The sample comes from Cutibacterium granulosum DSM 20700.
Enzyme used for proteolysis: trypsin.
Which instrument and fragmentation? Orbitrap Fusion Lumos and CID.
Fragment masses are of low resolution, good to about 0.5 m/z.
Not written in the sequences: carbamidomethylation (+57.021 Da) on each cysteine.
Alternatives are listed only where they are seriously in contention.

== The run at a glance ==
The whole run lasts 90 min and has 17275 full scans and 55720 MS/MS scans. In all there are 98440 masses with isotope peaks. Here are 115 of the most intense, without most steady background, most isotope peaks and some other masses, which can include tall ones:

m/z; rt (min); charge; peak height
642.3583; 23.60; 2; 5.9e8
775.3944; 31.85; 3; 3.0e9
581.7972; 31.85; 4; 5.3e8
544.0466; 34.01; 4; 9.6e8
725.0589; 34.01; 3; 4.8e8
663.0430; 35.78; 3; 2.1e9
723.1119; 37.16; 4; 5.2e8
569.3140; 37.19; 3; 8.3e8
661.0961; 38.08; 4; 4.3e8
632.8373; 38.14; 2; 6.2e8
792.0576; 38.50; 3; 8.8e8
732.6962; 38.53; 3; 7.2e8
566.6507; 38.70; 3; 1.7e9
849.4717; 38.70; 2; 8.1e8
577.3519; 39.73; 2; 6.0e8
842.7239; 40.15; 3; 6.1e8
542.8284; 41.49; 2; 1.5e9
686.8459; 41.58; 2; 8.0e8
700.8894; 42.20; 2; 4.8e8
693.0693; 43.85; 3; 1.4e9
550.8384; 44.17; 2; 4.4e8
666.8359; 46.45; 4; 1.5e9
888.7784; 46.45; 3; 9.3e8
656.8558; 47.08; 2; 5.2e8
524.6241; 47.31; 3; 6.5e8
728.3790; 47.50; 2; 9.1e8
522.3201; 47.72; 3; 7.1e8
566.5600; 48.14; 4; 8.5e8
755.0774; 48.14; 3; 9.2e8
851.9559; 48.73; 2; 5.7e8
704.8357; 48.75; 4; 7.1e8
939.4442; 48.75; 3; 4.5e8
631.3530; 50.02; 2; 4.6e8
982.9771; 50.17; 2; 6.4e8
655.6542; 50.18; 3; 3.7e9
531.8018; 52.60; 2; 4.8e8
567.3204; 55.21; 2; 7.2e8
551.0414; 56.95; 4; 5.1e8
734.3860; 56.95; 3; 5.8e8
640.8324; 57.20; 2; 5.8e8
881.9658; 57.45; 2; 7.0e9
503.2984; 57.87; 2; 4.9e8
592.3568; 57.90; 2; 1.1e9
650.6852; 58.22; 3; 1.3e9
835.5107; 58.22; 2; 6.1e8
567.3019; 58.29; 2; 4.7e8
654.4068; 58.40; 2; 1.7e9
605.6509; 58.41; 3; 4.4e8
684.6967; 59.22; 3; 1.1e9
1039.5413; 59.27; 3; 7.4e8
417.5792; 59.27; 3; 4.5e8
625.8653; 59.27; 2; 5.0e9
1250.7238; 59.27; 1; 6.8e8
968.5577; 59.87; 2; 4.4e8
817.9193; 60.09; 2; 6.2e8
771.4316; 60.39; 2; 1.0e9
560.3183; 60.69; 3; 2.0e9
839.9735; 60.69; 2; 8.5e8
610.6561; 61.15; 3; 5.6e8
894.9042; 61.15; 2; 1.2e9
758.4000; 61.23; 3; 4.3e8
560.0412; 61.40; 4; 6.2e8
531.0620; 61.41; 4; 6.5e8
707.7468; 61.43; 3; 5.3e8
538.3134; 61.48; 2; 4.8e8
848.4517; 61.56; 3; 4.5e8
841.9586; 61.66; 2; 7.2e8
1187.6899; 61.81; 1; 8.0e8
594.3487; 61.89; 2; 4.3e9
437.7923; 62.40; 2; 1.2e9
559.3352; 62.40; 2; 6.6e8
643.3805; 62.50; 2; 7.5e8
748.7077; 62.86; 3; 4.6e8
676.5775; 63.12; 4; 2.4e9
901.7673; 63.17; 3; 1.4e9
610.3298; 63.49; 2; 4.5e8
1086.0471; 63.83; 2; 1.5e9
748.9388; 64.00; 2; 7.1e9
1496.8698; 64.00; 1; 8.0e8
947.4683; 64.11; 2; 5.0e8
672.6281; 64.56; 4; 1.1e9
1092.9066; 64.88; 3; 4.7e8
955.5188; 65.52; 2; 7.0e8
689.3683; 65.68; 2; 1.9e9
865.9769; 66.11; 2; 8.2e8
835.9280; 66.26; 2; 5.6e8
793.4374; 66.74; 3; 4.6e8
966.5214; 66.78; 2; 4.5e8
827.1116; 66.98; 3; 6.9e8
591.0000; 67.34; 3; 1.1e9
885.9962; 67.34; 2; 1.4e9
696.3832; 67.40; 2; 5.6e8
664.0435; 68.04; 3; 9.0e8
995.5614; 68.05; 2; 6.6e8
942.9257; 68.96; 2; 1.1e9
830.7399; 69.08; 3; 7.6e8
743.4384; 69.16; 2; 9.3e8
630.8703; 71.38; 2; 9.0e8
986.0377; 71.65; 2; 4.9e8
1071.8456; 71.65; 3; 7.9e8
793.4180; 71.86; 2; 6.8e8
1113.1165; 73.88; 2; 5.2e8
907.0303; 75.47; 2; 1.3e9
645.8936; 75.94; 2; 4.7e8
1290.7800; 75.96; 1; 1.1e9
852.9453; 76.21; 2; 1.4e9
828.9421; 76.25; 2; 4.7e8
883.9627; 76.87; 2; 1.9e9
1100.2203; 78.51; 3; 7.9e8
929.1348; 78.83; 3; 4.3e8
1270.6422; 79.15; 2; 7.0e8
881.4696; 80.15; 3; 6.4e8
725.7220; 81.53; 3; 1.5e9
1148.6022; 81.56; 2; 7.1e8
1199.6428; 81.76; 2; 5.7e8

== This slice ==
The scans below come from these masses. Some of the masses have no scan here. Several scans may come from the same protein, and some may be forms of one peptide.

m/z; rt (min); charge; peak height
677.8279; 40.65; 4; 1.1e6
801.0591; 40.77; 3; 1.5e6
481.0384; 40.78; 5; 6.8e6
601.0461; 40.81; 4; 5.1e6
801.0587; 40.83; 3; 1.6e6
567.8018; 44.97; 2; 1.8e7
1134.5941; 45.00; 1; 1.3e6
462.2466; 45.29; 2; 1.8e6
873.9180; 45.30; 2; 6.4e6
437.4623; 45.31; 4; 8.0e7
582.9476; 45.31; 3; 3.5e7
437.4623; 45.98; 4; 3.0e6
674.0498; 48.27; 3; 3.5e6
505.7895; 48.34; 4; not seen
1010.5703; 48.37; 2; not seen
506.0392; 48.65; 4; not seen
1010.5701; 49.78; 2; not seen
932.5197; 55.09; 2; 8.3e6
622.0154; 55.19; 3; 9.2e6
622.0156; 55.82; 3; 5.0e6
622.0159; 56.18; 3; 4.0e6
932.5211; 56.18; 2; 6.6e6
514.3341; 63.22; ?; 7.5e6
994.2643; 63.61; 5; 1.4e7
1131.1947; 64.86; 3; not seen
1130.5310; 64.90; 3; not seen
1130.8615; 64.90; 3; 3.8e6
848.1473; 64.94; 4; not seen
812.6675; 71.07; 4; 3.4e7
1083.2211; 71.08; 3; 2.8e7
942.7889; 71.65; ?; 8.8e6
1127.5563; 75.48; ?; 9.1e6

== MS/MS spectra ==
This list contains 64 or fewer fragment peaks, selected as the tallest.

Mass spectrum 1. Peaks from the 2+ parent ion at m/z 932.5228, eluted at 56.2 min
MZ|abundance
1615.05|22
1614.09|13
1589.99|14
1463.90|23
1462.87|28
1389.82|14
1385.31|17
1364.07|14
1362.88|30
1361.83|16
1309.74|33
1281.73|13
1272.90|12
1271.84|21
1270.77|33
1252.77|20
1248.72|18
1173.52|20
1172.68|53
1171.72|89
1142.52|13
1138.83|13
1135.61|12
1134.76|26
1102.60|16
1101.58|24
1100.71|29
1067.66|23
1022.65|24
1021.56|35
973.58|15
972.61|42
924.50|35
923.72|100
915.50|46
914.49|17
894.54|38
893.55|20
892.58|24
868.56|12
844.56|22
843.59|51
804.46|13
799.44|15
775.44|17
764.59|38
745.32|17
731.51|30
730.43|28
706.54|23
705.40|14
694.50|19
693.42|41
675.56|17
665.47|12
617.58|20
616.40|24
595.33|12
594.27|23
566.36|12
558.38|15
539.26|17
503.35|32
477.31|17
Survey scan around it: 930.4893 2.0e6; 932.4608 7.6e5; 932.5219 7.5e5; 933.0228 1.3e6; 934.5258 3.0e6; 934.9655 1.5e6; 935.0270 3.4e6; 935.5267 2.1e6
Peptide call: LHTELVAQELNLNITR [0.99]
From: Aminotransferase (H641_09320, U1GA28)
Assignments: y4+ = 503.35 | a5+ = 566.36 | b5+ = 594.27 | y5+ = 616.40 | a6+ = 665.47 | b6+ = 693.42 | b6+ M+1 = 694.50 | y6+ = 730.43 | b7+ = 764.59 | y7+ = 843.59 | y7+ M+1 = 844.56 | b8+ = 892.58 | precursor-H2O++ = 923.72 | y8+ = 972.61 | y8+ M+1 = 973.58 | b9+ = 1021.56 | b9+ M+1 = 1022.65 | y9+ = 1100.71 | y9+ M+1 = 1101.58 | b10+ = 1134.76 | b10+ M+1 = 1135.61 | y10+ = 1171.72 | y10+ M+1 = 1172.68 | b11+ = 1248.72 | y11-H2O+ = 1252.77 | y11+ = 1270.77 | y11+ M+1 = 1271.84 | b12+ = 1361.83 | y14+ = 1614.09

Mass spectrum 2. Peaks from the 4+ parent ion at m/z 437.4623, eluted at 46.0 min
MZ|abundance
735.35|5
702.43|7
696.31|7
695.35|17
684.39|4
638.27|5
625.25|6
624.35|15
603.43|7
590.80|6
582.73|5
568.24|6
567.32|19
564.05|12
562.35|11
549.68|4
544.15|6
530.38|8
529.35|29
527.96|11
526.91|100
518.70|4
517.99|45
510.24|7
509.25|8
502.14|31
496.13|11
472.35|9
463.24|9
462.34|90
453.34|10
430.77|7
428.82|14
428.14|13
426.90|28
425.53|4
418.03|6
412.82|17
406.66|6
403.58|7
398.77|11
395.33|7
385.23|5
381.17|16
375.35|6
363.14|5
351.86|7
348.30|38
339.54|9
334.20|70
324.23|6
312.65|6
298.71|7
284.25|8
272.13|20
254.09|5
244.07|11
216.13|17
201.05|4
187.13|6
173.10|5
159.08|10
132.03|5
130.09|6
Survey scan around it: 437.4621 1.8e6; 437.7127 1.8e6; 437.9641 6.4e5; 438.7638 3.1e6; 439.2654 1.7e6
Peptide call: GWHWGAEAWHGSLPR [0.99]
From: Inosine 5-monophosphate dehydrogenase (H641_06233, U1F9W0)
Assignments: immonium W = 159.08 | a2+ = 216.13 | b2+ = 244.07 | y2+ = 272.13 | b6++ = 348.30 | b3+ = 381.17 | y3+ = 385.23 | b7++ = 412.82 | y7++ = 426.90 | y8-H2O++ = 453.34 | y8++ = 462.34 | y4+ = 472.35 | y13+++ = 502.14 | y9-H2O++ = 517.99 | y9++ = 526.91 | y5+ = 529.35 | y5+ M+1 = 530.38 | y10++ = 562.35 | y14+++ = 564.05 | b4+ = 567.32 | b4+ M+1 = 568.24 | y11++ = 590.80 | b5+ = 624.35 | b5+ M+1 = 625.25 | b11++ = 638.27 | b6+ = 695.35 | b6+ M+1 = 696.31

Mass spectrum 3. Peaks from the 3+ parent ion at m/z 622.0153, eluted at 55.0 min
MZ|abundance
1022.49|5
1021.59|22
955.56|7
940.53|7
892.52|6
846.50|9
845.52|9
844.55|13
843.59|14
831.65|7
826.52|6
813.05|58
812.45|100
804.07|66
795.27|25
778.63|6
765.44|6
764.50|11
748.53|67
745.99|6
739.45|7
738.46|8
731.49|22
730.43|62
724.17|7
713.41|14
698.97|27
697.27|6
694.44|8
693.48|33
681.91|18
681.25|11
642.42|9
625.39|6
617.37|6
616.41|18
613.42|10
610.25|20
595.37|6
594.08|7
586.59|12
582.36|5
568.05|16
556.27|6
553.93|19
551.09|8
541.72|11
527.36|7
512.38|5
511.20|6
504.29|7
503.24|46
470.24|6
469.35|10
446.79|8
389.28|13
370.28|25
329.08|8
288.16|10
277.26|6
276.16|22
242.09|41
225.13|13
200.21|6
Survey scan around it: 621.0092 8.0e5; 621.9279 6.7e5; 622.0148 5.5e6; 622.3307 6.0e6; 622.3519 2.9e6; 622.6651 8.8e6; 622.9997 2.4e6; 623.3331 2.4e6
Same neutral mass as scan 1, at another charge. Shared peaks include that scan's b6+, b7+, b8+, b9+, y4+, y5+, y6+ and y7+.
Peptide call: LHTELVAQELNLNITR [0.99]
From: Aminotransferase (H641_09320, U1GA28)
Assignments: y2+ = 276.16 | y3+ = 389.28 | b8++ = 446.79 | y4+ = 503.24 | y4+ M+1 = 504.29 | b9++ = 511.20 | y9++ = 551.09 | b10++ = 568.05 | y10++ = 586.59 | y5+ = 616.41 | y5+ M+1 = 617.37 | b12++ = 681.25 | b6+ = 693.48 | b6+ M+1 = 694.44 | y6-NH3+ = 713.41 | y6+ = 730.43 | y6+ M+1 = 731.49 | b13++ = 738.46 | b7+ = 764.50 | b7+ M+1 = 765.44 | b14++ = 795.27 | y7-NH3+ = 826.52 | y7+ = 843.59 | b8+ = 892.52 | y8-NH3+ = 955.56 | b9+ = 1021.59 | b9+ M+1 = 1022.49

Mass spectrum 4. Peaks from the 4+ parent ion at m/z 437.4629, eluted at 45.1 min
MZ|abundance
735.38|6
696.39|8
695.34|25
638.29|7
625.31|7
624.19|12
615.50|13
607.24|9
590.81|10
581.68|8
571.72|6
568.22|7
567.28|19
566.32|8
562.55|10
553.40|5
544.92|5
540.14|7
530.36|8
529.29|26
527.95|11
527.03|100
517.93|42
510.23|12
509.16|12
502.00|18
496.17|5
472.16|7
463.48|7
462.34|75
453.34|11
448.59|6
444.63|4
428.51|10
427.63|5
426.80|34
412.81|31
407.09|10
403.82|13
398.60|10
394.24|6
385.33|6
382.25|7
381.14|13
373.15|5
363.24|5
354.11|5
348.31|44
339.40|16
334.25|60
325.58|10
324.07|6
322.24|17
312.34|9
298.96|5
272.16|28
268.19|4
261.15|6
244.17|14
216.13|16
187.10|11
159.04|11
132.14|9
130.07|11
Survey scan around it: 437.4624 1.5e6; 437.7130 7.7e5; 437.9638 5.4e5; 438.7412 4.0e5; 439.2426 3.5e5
Same precursor as scan 2. The peaks in common include scan 2's y2+, y3+, y5+, y7++, y8++, y9++, y10++ and y11++.
Peptide call: GWHWGAEAWHGSLPR [0.99]
From: Inosine 5-monophosphate dehydrogenase (H641_06233, U1F9W0)
Assignments: immonium W = 159.04 | a2+ = 216.13 | b2+ = 244.17 | y2+ = 272.16 | b6++ = 348.31 | b3-H2O+ = 363.24 | b3+ = 381.14 | y3+ = 385.33 | b7-H2O++ = 403.82 | b7++ = 412.81 | y7++ = 426.80 | y8-H2O++ = 453.34 | y8++ = 462.34 | y9-H2O++ = 517.93 | y9++ = 527.03 | y5+ = 529.29 | y5+ M+1 = 530.36 | y10++ = 562.55 | b4+ = 567.28 | b4+ M+1 = 568.22 | y11++ = 590.81 | b5+ = 624.19 | b11++ = 638.29 | b6+ = 695.34 | b6+ M+1 = 696.39

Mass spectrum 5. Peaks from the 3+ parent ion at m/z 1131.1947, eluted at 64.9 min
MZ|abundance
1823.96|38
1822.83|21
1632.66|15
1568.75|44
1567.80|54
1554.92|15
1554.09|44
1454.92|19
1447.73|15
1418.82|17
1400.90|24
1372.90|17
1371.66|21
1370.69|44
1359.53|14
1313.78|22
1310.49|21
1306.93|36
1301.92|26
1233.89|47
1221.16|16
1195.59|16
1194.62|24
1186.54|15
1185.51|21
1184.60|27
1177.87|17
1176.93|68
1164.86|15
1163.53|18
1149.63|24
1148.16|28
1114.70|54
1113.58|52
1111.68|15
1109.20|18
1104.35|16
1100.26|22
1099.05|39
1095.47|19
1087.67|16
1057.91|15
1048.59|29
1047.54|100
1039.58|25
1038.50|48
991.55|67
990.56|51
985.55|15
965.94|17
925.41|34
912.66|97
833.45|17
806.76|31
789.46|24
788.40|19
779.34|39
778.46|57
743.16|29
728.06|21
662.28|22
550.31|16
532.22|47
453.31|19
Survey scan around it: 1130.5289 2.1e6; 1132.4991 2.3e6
Peptide call: HFTLCEHLGVEMLPIELGEHGPDMDEVER as its M+2 isotope [0.99]
From: Aminotransferase (H641_09320, U1GA28)
Assignments: y4+ = 532.22 | b12++ = 728.06 | y6+ = 778.46 | b6+ = 788.40 | y14++ = 806.76 | b7+ = 925.41 | y8+ = 990.56 | b8+ = 1038.50 | b8+ M+1 = 1039.58 | y9+ = 1047.54 | y9+ M+1 = 1048.59 | b9+ = 1095.47 | y20++ = 1148.16 | y21++ = 1176.93 | y10+ = 1184.60 | y10+ M+1 = 1185.51 | b10+ = 1194.62 | b10+ M+1 = 1195.59 | y23++ = 1301.92 | b23++ = 1306.93 | y11+ = 1313.78 | y12+ = 1370.69 | y12+ M+1 = 1371.66 | b13+ = 1567.80 | b13+ M+1 = 1568.75 | y16+ = 1822.83

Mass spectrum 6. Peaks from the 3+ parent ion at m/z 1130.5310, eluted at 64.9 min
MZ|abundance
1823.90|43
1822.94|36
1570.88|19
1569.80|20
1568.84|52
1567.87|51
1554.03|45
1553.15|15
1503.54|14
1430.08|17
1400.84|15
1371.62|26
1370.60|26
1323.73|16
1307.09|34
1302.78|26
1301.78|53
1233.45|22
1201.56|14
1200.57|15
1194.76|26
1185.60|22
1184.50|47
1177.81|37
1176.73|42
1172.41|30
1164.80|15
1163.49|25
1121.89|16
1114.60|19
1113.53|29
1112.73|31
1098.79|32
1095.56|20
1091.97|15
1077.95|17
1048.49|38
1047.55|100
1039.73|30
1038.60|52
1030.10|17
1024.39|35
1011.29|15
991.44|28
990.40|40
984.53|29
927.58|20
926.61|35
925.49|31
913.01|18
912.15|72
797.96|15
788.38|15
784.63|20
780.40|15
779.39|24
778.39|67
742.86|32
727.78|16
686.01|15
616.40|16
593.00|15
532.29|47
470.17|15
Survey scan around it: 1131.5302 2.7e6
Peptide call: HFTLCEHLGVEMLPIELGEHGPDMDEVER [0.99]
From: Aminotransferase (H641_09320, U1GA28)
Assignments: y4+ = 532.29 | y10++ = 593.00 | y12++ = 686.01 | y6+ = 778.39 | y6+ M+1 = 779.39 | b13++ = 784.63 | b6+ = 788.38 | y14-H2O++ = 797.96 | y16++ = 912.15 | b7+ = 925.49 | y8+ = 990.40 | y8+ M+1 = 991.44 | b18-H2O++ or y27-H2O+++ = 1030.10 | b8+ = 1038.60 | b8+ M+1 = 1039.73 | y9+ = 1047.55 | y9+ M+1 = 1048.49 | b9+ = 1095.56 | y19++ = 1098.79 | b20++ = 1172.41 | y21++ = 1176.73 | y10+ = 1184.50 | y10+ M+1 = 1185.60 | b10+ = 1194.76 | b21++ = 1200.57 | y22++ = 1233.45 | y23++ = 1301.78 | b23++ = 1307.09 | b11+ = 1323.73 | y12+ = 1370.60 | y12+ M+1 = 1371.62 | b25++ = 1430.08 | y27++ = 1553.15 | b13+ = 1567.87 | b13+ M+1 = 1568.84 | y16+ = 1822.94 | y16+ M+1 = 1823.90

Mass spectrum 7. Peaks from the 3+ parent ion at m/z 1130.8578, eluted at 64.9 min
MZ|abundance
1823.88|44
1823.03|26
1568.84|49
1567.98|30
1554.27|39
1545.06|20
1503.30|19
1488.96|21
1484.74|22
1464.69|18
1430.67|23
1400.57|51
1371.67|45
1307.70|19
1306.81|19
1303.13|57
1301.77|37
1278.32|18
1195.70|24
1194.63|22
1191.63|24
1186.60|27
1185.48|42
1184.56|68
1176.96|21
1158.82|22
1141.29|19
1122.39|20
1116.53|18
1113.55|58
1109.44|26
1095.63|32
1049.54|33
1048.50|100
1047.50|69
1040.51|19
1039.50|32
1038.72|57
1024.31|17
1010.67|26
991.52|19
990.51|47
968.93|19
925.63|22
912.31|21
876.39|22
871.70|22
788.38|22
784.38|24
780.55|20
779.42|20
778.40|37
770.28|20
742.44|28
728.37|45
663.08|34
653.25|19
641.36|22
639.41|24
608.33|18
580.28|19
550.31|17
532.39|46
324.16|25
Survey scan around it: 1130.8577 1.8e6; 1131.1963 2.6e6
Peptide call: no reliable match

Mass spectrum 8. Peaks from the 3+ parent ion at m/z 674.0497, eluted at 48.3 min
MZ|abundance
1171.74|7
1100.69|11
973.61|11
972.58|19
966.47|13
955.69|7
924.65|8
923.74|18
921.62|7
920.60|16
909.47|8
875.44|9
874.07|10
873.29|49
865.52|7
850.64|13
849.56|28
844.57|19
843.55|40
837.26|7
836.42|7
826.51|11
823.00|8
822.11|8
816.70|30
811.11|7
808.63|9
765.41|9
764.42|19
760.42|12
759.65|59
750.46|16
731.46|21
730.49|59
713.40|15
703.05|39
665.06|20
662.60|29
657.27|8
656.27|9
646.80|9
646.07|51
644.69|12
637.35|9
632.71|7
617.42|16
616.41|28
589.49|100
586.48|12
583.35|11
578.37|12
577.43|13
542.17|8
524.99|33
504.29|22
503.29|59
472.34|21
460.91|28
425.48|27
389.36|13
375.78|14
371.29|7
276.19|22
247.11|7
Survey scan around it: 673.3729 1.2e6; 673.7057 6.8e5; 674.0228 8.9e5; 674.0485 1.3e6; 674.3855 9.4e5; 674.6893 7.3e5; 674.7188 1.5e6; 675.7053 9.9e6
Compared with scan 1, the neutral mass is about 156.10 Da heavier. Recurring here: that scan's y4+, y5+, y6+, y7+, y8+, y9+ and y10+. Shifted by that mass: scan 1's b5+ to 750.46 (b6+ here), b6+ to 849.56 (b7+ here), b7+ to 920.60 (b8+ here).
Peptide call: RLHTELVAQELNLNITR [0.99]
From: Aminotransferase (H641_09320, U1GA28)
Assignments: y2+ = 276.19 | y3-H2O+ = 371.29 | b6++ = 375.78 | y3+ = 389.36 | b7++ = 425.48 | b8++ = 460.91 | y4+ = 503.29 | y4+ M+1 = 504.29 | b9++ = 524.99 | y10++ = 586.48 | b10++ = 589.49 | y5+ = 616.41 | b5+ = 637.35 | b11++ = 646.07 | b12++ = 703.05 | y6-NH3+ = 713.40 | y6+ = 730.49 | y6+ M+1 = 731.46 | b6+ = 750.46 | b13++ = 759.65 | b14++ = 816.70 | y7-NH3+ = 826.51 | y7+ = 843.55 | y7+ M+1 = 844.57 | b7+ = 849.56 | b7+ M+1 = 850.64 | b15++ = 873.29 | b8+ = 920.60 | b8+ M+1 = 921.62 | b16++ or y16-H2O++ = 923.74 | y8+ = 972.58 | y8+ M+1 = 973.61 | y9+ = 1100.69 | y10+ = 1171.74

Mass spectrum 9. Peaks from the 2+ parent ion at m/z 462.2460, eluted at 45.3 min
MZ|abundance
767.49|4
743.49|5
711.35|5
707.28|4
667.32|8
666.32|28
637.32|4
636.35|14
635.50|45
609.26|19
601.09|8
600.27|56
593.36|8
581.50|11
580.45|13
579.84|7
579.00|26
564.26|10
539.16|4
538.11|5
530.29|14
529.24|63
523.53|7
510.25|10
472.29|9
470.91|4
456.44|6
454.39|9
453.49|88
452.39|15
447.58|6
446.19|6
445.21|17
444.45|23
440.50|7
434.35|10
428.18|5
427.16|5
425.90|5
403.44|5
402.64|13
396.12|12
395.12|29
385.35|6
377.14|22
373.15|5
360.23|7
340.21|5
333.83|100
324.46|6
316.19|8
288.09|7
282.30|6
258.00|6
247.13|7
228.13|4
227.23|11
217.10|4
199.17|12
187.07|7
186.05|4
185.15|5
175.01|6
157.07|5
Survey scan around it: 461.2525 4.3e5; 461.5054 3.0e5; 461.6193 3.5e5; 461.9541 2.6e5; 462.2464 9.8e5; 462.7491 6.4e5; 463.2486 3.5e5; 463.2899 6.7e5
Relative to scan 2, this peptide measures about 823.34 Da lighter. Shared peaks include that scan's y3+, y4+ and y5+.
Peptide call: AWHGSLPR [0.99]
From: Inosine 5-monophosphate dehydrogenase (H641_06233, U1F9W0)
Assignments: y1-H2O+ = 157.07 | y1+ = 175.01 | b2+ = 258.00 | y6++ = 333.83 | b3-H2O+ = 377.14 | y3+ = 385.35 | b3+ = 395.12 | precursor-H2O++ = 453.49 | y4+ = 472.29 | y5+ = 529.24 | y5+ M+1 = 530.29 | y6+ = 666.32 | y6+ M+1 = 667.32

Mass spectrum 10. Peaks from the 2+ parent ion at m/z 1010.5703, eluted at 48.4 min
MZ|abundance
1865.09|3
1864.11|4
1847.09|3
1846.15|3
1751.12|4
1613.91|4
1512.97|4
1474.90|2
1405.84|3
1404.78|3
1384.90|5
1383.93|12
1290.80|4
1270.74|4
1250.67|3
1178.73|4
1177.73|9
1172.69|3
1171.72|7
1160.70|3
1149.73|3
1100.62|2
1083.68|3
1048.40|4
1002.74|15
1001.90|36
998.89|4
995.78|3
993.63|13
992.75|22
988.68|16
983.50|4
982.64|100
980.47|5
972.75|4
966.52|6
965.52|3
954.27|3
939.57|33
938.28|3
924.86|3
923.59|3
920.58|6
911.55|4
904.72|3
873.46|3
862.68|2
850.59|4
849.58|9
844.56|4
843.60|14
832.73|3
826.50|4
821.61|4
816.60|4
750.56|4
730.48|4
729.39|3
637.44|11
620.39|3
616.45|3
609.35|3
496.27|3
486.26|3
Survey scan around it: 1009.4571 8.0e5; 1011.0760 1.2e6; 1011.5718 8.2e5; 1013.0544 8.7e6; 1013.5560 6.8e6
Same neutral mass as scan 8, in a different charge state and at about the same time. Recurring here: scan 8's b7+, b8+, y5+, y6+, y7+, y8+, y9+ and y10+.
Peptide call: RLHTELVAQELNLNITR [0.99]
From: Aminotransferase (H641_09320, U1GA28)
Assignments: y4-NH3+ = 486.26 | a5+ = 609.35 | y5+ = 616.45 | b5-NH3+ = 620.39 | b5+ = 637.44 | y6+ = 730.48 | b6+ = 750.56 | a7+ = 821.61 | y7-NH3+ = 826.50 | y7+ = 843.60 | y7+ M+1 = 844.56 | b7+ = 849.58 | b7+ M+1 = 850.59 | b8+ = 920.58 | y8+ = 972.75 | precursor-H2O++ = 1001.90 | y9-NH3+ = 1083.68 | y9+ = 1100.62 | a10+ = 1149.73 | b10-NH3+ = 1160.70 | y10+ = 1171.72 | y10+ M+1 = 1172.69 | b10+ = 1177.73 | b10+ M+1 = 1178.73 | y11+ = 1270.74 | b11+ = 1290.80 | y12+ = 1383.93 | y12+ M+1 = 1384.90 | b12+ = 1404.78 | b12+ M+1 = 1405.84 | y13+ = 1512.97 | y15+ = 1751.12 | y16+ = 1864.11 | y16+ M+1 = 1865.09

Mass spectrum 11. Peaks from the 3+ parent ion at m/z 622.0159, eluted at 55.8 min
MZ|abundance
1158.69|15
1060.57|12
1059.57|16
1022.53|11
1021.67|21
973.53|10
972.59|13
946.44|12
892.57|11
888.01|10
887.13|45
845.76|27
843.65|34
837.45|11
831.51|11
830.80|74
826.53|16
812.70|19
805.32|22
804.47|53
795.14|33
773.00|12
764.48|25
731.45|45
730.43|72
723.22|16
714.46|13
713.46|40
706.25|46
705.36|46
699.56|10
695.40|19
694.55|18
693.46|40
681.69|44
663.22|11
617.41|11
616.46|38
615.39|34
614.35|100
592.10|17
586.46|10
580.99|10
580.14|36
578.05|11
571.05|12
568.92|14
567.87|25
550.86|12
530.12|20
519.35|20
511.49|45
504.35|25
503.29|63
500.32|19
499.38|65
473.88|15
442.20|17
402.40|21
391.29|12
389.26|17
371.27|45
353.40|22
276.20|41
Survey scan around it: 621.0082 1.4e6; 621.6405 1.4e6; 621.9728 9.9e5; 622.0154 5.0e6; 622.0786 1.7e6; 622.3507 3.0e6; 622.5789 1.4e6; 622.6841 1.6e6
The same precursor as scan 3. Recurring here: scan 3's y2+, y3+, y4+, y5+, y6+, y7+, y9++ and y10++.
Peptide call: LHTELVAQELNLNITR [0.99]
From: Aminotransferase (H641_09320, U1GA28)
Assignments: y2+ = 276.20 | y3+ = 389.26 | y4+ = 503.29 | y4+ M+1 = 504.35 | b9++ = 511.49 | y9++ = 550.86 | b10++ = 567.87 | y10++ = 586.46 | y5+ = 616.46 | y5+ M+1 = 617.41 | b12++ = 681.69 | b6+ = 693.46 | b6+ M+1 = 694.55 | y6-NH3+ = 713.46 | y6-NH3+ M+1 = 714.46 | y6+ = 730.43 | b7+ = 764.48 | b14++ = 795.14 | y7-NH3+ = 826.53 | y7+ = 843.65 | b15++ = 845.76 | b8+ = 892.57 | y8+ = 972.59 | b9+ = 1021.67 | b9+ M+1 = 1022.53

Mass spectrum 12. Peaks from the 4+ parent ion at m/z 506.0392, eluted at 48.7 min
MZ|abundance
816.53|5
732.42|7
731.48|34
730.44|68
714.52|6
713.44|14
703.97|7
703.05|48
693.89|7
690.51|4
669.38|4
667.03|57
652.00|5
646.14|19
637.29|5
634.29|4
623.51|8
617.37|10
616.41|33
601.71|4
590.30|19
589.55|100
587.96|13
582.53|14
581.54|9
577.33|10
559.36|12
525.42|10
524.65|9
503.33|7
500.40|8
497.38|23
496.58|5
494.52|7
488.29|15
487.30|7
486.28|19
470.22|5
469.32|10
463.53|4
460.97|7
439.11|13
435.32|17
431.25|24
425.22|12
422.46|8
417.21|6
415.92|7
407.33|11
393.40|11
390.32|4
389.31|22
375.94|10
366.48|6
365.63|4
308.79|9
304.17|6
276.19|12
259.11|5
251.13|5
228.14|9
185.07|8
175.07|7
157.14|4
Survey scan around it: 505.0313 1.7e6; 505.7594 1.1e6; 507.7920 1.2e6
Peptide call: RLHTELVAQELNLNITR as its M+1 isotope [0.95]
From: Aminotransferase (H641_09320, U1GA28)
Assignments: y1-H2O+ = 157.14 | y1+ = 175.07 | y2+ = 276.19 | y5++ = 308.79 | b6++ = 375.94 | y3+ = 389.31 | b10+++ = 393.40 | b3+ = 407.33 | b11+++ = 431.25 | b8++ = 460.97 | y4-NH3+ = 486.28 | y4-NH3+ M+1 = 487.30 | y4+ = 503.33 | b15+++ = 582.53 | b10++ = 589.55 | y5+ = 616.41 | y5+ M+1 = 617.37 | b5+ = 637.29 | b11++ = 646.14 | b12++ = 703.05 | y6-NH3+ = 713.44 | y6-NH3+ M+1 = 714.52 | y6+ = 730.44 | y6+ M+1 = 731.48 | b14++ = 816.53

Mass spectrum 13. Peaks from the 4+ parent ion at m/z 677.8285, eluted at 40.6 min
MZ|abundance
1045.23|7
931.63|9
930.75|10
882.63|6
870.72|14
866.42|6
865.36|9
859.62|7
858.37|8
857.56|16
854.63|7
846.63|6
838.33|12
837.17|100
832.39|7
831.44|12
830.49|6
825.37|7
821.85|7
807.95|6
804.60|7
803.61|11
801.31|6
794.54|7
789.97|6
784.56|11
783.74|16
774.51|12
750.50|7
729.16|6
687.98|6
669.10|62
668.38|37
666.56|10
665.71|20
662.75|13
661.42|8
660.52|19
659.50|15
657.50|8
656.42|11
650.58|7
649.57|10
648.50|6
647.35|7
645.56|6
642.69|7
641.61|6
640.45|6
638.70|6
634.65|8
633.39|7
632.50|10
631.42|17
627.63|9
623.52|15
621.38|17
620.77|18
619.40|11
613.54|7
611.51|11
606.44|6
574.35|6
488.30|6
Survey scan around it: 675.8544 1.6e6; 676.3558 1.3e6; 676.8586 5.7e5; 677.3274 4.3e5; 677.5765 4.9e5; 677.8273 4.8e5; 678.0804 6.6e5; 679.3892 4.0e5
Peptide call: no confident match

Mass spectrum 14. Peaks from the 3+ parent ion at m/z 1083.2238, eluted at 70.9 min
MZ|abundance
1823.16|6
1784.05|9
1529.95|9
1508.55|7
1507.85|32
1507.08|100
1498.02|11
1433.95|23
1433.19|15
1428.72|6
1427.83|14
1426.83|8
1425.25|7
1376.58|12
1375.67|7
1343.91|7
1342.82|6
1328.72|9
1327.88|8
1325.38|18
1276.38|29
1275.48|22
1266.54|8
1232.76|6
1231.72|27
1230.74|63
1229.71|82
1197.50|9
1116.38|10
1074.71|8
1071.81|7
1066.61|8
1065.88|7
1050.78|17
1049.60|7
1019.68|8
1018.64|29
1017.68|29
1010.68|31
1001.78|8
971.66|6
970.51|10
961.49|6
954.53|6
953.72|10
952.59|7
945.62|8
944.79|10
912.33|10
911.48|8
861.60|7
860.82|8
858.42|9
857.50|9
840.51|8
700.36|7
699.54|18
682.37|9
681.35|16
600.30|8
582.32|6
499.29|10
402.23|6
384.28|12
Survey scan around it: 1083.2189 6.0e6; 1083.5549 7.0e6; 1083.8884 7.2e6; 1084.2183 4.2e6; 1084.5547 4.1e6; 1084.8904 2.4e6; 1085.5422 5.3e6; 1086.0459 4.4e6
Peptide call: VHFDTVGTLEEVVTGPSHIPDGTMNLVGGLR [0.99]
From: Inosine 5-monophosphate dehydrogenase (H641_06233, U1F9W0)
Assignments: b3+ = 384.28 | y4+ = 402.23 | b4+ = 499.29 | b5-H2O+ = 582.32 | b5+ = 600.30 | b6-H2O+ = 681.35 | b6-H2O+ M+1 = 682.37 | b6+ = 699.54 | b6+ M+1 = 700.36 | b8+ = 857.50 | b18-H2O++ = 944.79 | b18++ = 953.72 | b9+ = 970.51 | b9+ M+1 = 971.66 | y20++ = 1010.68 | y10+ = 1017.68 | b20-H2O++ = 1049.60 | b21++ = 1116.38 | y12+ = 1229.71 | y12+ M+1 = 1230.74 | y25++ = 1275.48 | y13+ = 1342.82 | b13+ = 1426.83 | y28++ = 1433.19

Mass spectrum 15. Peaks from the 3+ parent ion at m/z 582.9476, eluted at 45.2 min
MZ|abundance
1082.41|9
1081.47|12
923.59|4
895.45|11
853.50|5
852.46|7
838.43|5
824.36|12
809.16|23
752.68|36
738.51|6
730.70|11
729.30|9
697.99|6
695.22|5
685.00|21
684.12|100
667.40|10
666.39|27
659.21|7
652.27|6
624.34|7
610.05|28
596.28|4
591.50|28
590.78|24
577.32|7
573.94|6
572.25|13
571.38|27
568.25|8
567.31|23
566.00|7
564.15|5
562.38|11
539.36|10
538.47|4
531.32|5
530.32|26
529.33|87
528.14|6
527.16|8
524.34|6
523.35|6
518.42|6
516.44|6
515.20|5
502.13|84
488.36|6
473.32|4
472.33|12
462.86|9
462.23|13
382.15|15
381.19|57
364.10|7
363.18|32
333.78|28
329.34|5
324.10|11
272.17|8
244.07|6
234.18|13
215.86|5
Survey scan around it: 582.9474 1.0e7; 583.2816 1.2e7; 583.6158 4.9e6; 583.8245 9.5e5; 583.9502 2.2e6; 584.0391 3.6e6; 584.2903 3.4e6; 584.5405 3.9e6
The same neutral mass as scan 2, at another charge. Recurring here: that scan's b6+, y2+, y4+, y5+, y8++, y10++, y11++ and y13+++.
Peptide call: GWHWGAEAWHGSLPR [0.99]
From: Inosine 5-monophosphate dehydrogenase (H641_06233, U1F9W0)
Assignments: b2+ = 244.07 | y2+ = 272.17 | y6++ = 333.78 | b3-H2O+ = 363.18 | b3-H2O+ M+1 = 364.10 | b3+ = 381.19 | b3+ M+1 = 382.15 | y8++ = 462.23 | y4+ = 472.33 | y4+ M+1 = 473.32 | y13+++ = 502.13 | y5+ = 529.33 | y5+ M+1 = 530.32 | y10++ = 562.38 | b4+ = 567.31 | b4+ M+1 = 568.25 | y11++ = 590.78 | a5+ = 596.28 | b10++ = 610.05 | b5+ = 624.34 | y6+ = 666.39 | y6+ M+1 = 667.40 | y12++ = 684.12 | b6+ = 695.22 | b13++ = 738.51 | y13++ = 752.68 | b7+ = 824.36 | y7+ = 852.46 | b8+ = 895.45 | y8+ = 923.59 | b9+ = 1081.47 | b9+ M+1 = 1082.41

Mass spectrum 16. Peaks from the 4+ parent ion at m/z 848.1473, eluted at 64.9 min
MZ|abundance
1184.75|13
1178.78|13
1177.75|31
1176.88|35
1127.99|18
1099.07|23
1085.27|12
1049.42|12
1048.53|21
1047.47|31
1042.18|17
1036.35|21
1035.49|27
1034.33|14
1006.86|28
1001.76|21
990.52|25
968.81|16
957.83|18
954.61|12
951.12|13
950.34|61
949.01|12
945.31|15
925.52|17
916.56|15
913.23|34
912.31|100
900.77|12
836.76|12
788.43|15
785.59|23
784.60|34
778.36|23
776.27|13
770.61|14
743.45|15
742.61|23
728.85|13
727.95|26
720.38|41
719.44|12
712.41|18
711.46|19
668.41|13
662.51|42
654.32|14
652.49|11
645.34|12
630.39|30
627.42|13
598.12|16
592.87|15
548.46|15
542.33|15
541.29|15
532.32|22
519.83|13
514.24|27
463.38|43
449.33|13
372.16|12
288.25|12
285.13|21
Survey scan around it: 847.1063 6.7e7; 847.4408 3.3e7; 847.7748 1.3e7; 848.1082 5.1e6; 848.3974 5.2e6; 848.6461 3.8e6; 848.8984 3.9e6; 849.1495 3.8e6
The same neutral mass as scan 6, in a different charge state and at about the same time. Recurring here: scan 6's b13++, y4+, y6+, y8+, y9+, y10++, y16++ and y21++.
Peptide call: HFTLCEHLGVEMLPIELGEHGPDMDEVER [0.99]
From: Aminotransferase (H641_09320, U1GA28)
Assignments: b2+ = 285.13 | b7++ = 463.38 | y4-H2O+ = 514.24 | b8++ = 519.83 | y4+ = 532.32 | b9++ = 548.46 | y10++ = 592.87 | b11++ = 662.51 | b12++ = 727.95 | y6+ = 778.36 | b13++ = 784.60 | b6+ = 788.43 | y16++ = 912.31 | b7+ = 925.52 | y17++ = 968.81 | y8+ = 990.52 | y18++ = 1034.33 | y9+ = 1047.47 | y9+ M+1 = 1048.53 | y21++ = 1176.88

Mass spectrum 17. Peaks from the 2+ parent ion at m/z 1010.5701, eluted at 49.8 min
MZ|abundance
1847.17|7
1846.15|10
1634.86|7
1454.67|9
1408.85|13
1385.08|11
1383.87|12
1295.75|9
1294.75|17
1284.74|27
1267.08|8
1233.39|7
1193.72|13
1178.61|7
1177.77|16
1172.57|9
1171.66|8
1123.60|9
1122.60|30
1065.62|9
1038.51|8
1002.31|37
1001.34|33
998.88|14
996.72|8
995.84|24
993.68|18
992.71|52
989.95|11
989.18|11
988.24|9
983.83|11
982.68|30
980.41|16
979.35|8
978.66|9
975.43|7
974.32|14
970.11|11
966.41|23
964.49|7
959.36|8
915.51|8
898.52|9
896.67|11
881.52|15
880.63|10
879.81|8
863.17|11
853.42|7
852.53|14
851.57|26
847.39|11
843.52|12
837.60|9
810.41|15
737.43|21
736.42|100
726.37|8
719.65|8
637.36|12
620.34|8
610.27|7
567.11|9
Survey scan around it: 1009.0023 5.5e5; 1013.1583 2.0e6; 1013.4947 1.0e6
Same precursor as scan 10. Recurring here: scan 10's b5+, b10+, y7+, y10+ and y12+.
Peptide call: RLHTELVAQELNLNITR [0.80]; RLHTEVLAQELNLNITR [0.10]
From: Aminotransferase (H641_09320, U1GA28), if the peptide is right
Assignments for the leading candidate: b5-NH3+ = 620.34 | b5+ = 637.36 | y7+ = 843.52 | precursor-H2O++ = 1001.34 | y10+ = 1171.66 | b10+ = 1177.77 | b10+ M+1 = 1178.61 | y12+ = 1383.87 | b16+ = 1846.15

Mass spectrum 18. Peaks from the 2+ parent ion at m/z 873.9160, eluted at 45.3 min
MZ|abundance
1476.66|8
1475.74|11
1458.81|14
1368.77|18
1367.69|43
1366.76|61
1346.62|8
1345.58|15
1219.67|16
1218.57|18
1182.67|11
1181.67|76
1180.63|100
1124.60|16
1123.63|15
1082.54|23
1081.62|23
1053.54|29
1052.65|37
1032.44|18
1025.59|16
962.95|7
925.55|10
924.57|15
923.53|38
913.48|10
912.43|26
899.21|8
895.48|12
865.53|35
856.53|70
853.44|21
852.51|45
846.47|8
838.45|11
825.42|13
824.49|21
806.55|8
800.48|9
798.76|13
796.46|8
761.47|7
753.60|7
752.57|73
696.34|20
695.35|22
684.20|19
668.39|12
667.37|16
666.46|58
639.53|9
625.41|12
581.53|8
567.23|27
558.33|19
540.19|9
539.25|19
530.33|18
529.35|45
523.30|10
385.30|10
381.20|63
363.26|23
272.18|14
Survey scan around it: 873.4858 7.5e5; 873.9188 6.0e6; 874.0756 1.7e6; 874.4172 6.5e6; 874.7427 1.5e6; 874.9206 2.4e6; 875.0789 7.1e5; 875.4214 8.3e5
Same neutral mass as scan 2, in a different charge state. Recurring here: that scan's b3+, b4+, b6+, y2+, y3+ and y5+.
Peptide call: GWHWGAEAWHGSLPR [0.99]
From: Inosine 5-monophosphate dehydrogenase (H641_06233, U1F9W0)
Assignments: y2+ = 272.18 | b3-H2O+ = 363.26 | b3+ = 381.20 | y3+ = 385.30 | y5+ = 529.35 | y5+ M+1 = 530.33 | a4+ = 539.25 | b4+ = 567.23 | y6+ = 666.46 | b6+ = 695.35 | y13++ = 752.57 | b7+ = 824.49 | b7+ M+1 = 825.42 | y7+ = 852.51 | y7+ M+1 = 853.44 | b8+ = 895.48 | y8+ = 923.53 | y8+ M+1 = 924.57 | y9+ = 1052.65 | y9+ M+1 = 1053.54 | b9+ = 1081.62 | y10+ = 1123.63 | y11+ = 1180.63 | y11+ M+1 = 1181.67 | b10+ = 1218.57 | b10+ M+1 = 1219.67 | y12+ = 1366.76 | y12+ M+1 = 1367.69 | b13+ = 1475.74 | b13+ M+1 = 1476.66

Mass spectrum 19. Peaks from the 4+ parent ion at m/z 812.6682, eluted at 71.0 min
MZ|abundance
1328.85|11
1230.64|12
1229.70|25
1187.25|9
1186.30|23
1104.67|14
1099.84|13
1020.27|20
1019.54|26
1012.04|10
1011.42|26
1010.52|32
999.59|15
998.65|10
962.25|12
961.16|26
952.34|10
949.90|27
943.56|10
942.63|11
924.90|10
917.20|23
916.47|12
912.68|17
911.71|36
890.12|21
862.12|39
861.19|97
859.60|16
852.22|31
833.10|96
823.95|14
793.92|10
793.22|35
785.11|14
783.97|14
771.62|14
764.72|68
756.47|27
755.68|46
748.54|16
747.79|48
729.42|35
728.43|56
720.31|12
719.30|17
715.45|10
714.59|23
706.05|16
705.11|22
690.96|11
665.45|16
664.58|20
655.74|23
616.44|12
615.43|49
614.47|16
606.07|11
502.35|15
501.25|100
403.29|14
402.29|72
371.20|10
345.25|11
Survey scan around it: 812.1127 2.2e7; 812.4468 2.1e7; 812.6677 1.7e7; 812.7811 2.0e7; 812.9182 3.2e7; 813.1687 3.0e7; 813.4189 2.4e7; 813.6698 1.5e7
Peptide call: VHFDTVGTLEEVVTGPSHIPDGTMNLVGGLR [0.99]
From: Inosine 5-monophosphate dehydrogenase (H641_06233, U1F9W0)
Assignments: y3+ = 345.25 | y4+ = 402.29 | y4+ M+1 = 403.29 | y5+ = 501.25 | y5+ M+1 = 502.35 | y6+ = 614.47 | b12++ = 664.58 | y7+ = 728.43 | y7+ M+1 = 729.42 | b14++ = 764.72 | y15++ or b15-H2O++ = 783.97 | b15++ = 793.22 | y8+ = 859.60 | y17++ = 861.19 | y18++ = 911.71 | y19++ = 961.16 | y10-H2O+ = 999.59 | b23-H2O++ = 1186.30 | y12+ = 1229.70 | y12+ M+1 = 1230.64

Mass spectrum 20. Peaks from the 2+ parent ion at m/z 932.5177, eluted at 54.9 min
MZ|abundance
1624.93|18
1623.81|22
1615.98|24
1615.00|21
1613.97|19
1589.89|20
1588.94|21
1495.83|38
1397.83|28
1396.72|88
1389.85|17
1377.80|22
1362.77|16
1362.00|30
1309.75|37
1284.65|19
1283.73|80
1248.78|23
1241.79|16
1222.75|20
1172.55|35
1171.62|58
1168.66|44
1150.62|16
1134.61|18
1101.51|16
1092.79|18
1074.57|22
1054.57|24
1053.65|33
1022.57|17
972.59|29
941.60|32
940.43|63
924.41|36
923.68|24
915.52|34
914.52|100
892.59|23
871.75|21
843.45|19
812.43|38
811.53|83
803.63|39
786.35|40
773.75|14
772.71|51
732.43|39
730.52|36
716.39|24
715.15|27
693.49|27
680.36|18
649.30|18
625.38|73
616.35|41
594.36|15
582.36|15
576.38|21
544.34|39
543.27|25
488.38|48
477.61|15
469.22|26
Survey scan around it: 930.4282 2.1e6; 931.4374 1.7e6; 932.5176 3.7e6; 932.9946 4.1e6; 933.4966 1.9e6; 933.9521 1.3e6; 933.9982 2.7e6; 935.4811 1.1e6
The same neutral mass as scan 3, at another charge and at about the same time. The peaks in common include that scan's b6+, b8+, y5+, y6+ and y7+.
Peptide call: LHTELVAQELNLNITR [0.99]
From: Aminotransferase (H641_09320, U1GA28)
Assignments: b5-H2O+ = 576.38 | b5+ = 594.36 | y5+ = 616.35 | b6+ = 693.49 | y6+ = 730.52 | y7+ = 843.45 | b8+ = 892.59 | precursor-H2O++ = 923.68 | precursor-NH3++ = 924.41 | y8+ = 972.59 | b10+ = 1134.61 | y10+ = 1171.62 | y10+ M+1 = 1172.55 | b11+ = 1248.78 | b12+ = 1362.00 | b14+ = 1588.94 | b14+ M+1 = 1589.89 | y14+ = 1613.97 | y14+ M+1 = 1615.00

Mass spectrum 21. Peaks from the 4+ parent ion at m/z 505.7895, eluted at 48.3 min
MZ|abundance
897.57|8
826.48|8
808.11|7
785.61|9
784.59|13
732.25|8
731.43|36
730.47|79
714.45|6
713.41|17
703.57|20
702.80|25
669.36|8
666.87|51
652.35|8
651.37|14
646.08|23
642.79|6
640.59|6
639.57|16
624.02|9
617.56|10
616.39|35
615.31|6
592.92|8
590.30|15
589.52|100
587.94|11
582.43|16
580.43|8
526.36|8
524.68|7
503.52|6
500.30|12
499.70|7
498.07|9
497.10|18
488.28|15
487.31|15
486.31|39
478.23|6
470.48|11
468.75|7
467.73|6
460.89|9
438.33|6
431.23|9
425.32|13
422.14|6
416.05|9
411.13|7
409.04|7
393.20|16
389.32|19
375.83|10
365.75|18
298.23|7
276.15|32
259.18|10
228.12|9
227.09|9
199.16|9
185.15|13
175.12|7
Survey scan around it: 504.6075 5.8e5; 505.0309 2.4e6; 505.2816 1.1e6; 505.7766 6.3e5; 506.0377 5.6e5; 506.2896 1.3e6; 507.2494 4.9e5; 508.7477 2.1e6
Same neutral mass as scan 8, at another charge and at about the same time. Recurring here: that scan's b10++, b11++, b12++, y2+, y3+, y4+, y5+ and y6+.
Peptide call: RLHTELVAQELNLNITR [0.99]
From: Aminotransferase (H641_09320, U1GA28)
Assignments: y1+ = 175.12 | y2-NH3+ = 259.18 | y2+ = 276.15 | y6++ = 365.75 | b6++ = 375.83 | y3+ = 389.32 | b11+++ = 431.23 | b8++ = 460.89 | y4-NH3+ or y8++ = 486.31 | y4+ = 503.52 | b9++ = 524.68 | b10-H2O++ = 580.43 | b10++ = 589.52 | y5+ = 616.39 | y5+ M+1 = 617.56 | b11++ = 646.08 | b12++ = 702.80 | y6-NH3+ = 713.41 | y6-NH3+ M+1 = 714.45 | y6+ = 730.47 | y6+ M+1 = 731.43 | y7-NH3+ = 826.48

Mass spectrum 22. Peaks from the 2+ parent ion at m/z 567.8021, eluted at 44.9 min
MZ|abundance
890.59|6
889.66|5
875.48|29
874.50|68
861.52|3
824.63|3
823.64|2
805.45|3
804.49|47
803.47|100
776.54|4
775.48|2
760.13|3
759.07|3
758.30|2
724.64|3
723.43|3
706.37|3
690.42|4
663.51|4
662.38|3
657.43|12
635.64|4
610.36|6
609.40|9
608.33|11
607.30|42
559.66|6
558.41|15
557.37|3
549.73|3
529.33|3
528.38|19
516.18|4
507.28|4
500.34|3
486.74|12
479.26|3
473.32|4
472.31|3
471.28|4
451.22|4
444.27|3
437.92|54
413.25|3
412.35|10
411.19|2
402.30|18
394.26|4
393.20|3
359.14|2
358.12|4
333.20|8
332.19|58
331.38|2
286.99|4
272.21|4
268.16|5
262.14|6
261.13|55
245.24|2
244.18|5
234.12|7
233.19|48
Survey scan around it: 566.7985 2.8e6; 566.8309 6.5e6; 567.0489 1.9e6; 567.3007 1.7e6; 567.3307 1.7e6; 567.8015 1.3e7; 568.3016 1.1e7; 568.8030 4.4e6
Peptide call: FIAPVPGYDR [0.90]
From: Aminotransferase (H641_09320, U1GA28)
Assignments: a2+ = 233.19 | b2+ = 261.13 | y2-H2O+ = 272.21 | b3+ = 332.19 | y7++ = 402.30 | b4-H2O+ = 411.19 | y8++ = 437.92 | a5+ = 500.34 | b5+ = 528.38 | b5+ M+1 = 529.33 | y5+ = 607.30 | y5+ M+1 = 608.33 | y6+ = 706.37 | y7+ = 803.47 | y7+ M+1 = 804.49 | y8+ = 874.50 | y8+ M+1 = 875.48

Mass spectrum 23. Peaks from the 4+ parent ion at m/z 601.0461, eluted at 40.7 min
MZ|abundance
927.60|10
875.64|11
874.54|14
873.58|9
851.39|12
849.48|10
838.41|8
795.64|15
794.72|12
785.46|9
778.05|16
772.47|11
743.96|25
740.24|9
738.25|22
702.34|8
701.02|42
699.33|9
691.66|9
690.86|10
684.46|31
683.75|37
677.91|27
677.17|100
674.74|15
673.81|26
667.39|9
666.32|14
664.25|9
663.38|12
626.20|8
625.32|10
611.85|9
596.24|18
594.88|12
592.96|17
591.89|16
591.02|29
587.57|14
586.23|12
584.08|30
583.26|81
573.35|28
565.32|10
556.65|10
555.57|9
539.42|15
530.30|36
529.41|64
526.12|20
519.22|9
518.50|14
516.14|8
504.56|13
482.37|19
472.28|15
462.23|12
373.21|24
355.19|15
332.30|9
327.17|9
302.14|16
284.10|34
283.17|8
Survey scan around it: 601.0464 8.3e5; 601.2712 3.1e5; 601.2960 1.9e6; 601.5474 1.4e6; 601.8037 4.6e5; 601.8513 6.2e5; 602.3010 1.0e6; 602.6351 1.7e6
Compared with scan 15, the neutral mass is about 654.33 Da heavier. Shared peaks include that scan's y4+, y5+, y6+, y11++ and y12++.
Peptide call: ATEAPGKGWHWGAEAWHGSLPR [0.90]
From: Inosine 5-monophosphate dehydrogenase (H641_06233, U1F9W0)
Assignments: b3-H2O+ = 284.10 | b3+ = 302.14 | b4-H2O+ = 355.19 | b4+ = 373.21 | y4+ = 472.28 | b10++ = 518.50 | y5+ = 529.41 | y15+++ = 583.26 | y11++ = 591.02 | y6+ = 666.32 | y18+++ = 677.17 | y12++ = 683.75 | y19+++ = 701.02

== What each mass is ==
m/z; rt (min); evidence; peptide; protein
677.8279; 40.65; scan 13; unknown; -
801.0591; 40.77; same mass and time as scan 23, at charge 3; ATEAPGKGWHWGAEAWHGSLPR; Inosine 5-monophosphate dehydrogenase (U1F9W0)
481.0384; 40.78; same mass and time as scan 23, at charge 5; ATEAPGKGWHWGAEAWHGSLPR; Inosine 5-monophosphate dehydrogenase (U1F9W0)
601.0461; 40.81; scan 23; ATEAPGKGWHWGAEAWHGSLPR; Inosine 5-monophosphate dehydrogenase (U1F9W0)
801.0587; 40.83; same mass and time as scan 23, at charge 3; ATEAPGKGWHWGAEAWHGSLPR; Inosine 5-monophosphate dehydrogenase (U1F9W0)
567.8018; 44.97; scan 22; FIAPVPGYDR; Aminotransferase (U1GA28)
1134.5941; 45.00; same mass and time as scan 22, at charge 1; FIAPVPGYDR; Aminotransferase (U1GA28)
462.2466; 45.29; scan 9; AWHGSLPR; Inosine 5-monophosphate dehydrogenase (U1F9W0)
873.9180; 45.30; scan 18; GWHWGAEAWHGSLPR; Inosine 5-monophosphate dehydrogenase (U1F9W0)
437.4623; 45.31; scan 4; GWHWGAEAWHGSLPR; Inosine 5-monophosphate dehydrogenase (U1F9W0)
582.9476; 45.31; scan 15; GWHWGAEAWHGSLPR; Inosine 5-monophosphate dehydrogenase (U1F9W0)
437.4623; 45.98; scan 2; GWHWGAEAWHGSLPR; Inosine 5-monophosphate dehydrogenase (U1F9W0)
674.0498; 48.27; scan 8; RLHTELVAQELNLNITR; Aminotransferase (U1GA28)
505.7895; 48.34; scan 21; RLHTELVAQELNLNITR; Aminotransferase (U1GA28)
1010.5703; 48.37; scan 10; RLHTELVAQELNLNITR; Aminotransferase (U1GA28)
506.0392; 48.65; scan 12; RLHTELVAQELNLNITR as its M+1 isotope; Aminotransferase (U1GA28)
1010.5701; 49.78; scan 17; RLHTELVAQELNLNITR (uncertain); Aminotransferase (U1GA28), if the peptide is right
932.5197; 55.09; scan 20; LHTELVAQELNLNITR; Aminotransferase (U1GA28)
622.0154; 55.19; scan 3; LHTELVAQELNLNITR; Aminotransferase (U1GA28)
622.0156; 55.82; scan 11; LHTELVAQELNLNITR; Aminotransferase (U1GA28)
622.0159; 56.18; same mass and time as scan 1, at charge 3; LHTELVAQELNLNITR; Aminotransferase (U1GA28)
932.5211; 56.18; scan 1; LHTELVAQELNLNITR; Aminotransferase (U1GA28)
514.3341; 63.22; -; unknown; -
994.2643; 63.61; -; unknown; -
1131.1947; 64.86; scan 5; HFTLCEHLGVEMLPIELGEHGPDMDEVER as its M+2 isotope; Aminotransferase (U1GA28)
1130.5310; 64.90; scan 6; HFTLCEHLGVEMLPIELGEHGPDMDEVER; Aminotransferase (U1GA28)
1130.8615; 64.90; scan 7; unknown; -
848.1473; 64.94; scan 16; HFTLCEHLGVEMLPIELGEHGPDMDEVER; Aminotransferase (U1GA28)
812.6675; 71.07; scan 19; VHFDTVGTLEEVVTGPSHIPDGTMNLVGGLR; Inosine 5-monophosphate dehydrogenase (U1F9W0)
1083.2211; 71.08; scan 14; VHFDTVGTLEEVVTGPSHIPDGTMNLVGGLR; Inosine 5-monophosphate dehydrogenase (U1F9W0)
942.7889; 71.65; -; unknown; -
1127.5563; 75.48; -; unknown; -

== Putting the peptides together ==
- Scans 1, 3, 5, 6, 8, 10, 11, 12, 16, 20, 21 and 22: 4 peptides of Aminotransferase (H641_09320, U1GA28). These scans cover residues 22-38 and 131-169 of its 423 residues. Scan 17 may belong here too.
- Scans 2, 4, 9, 14, 15, 18, 19 and 23: 4 peptides of Inosine 5-monophosphate dehydrogenase (H641_06233, U1F9W0). These scans cover residues 290-311 and 315-345 of its 367 residues.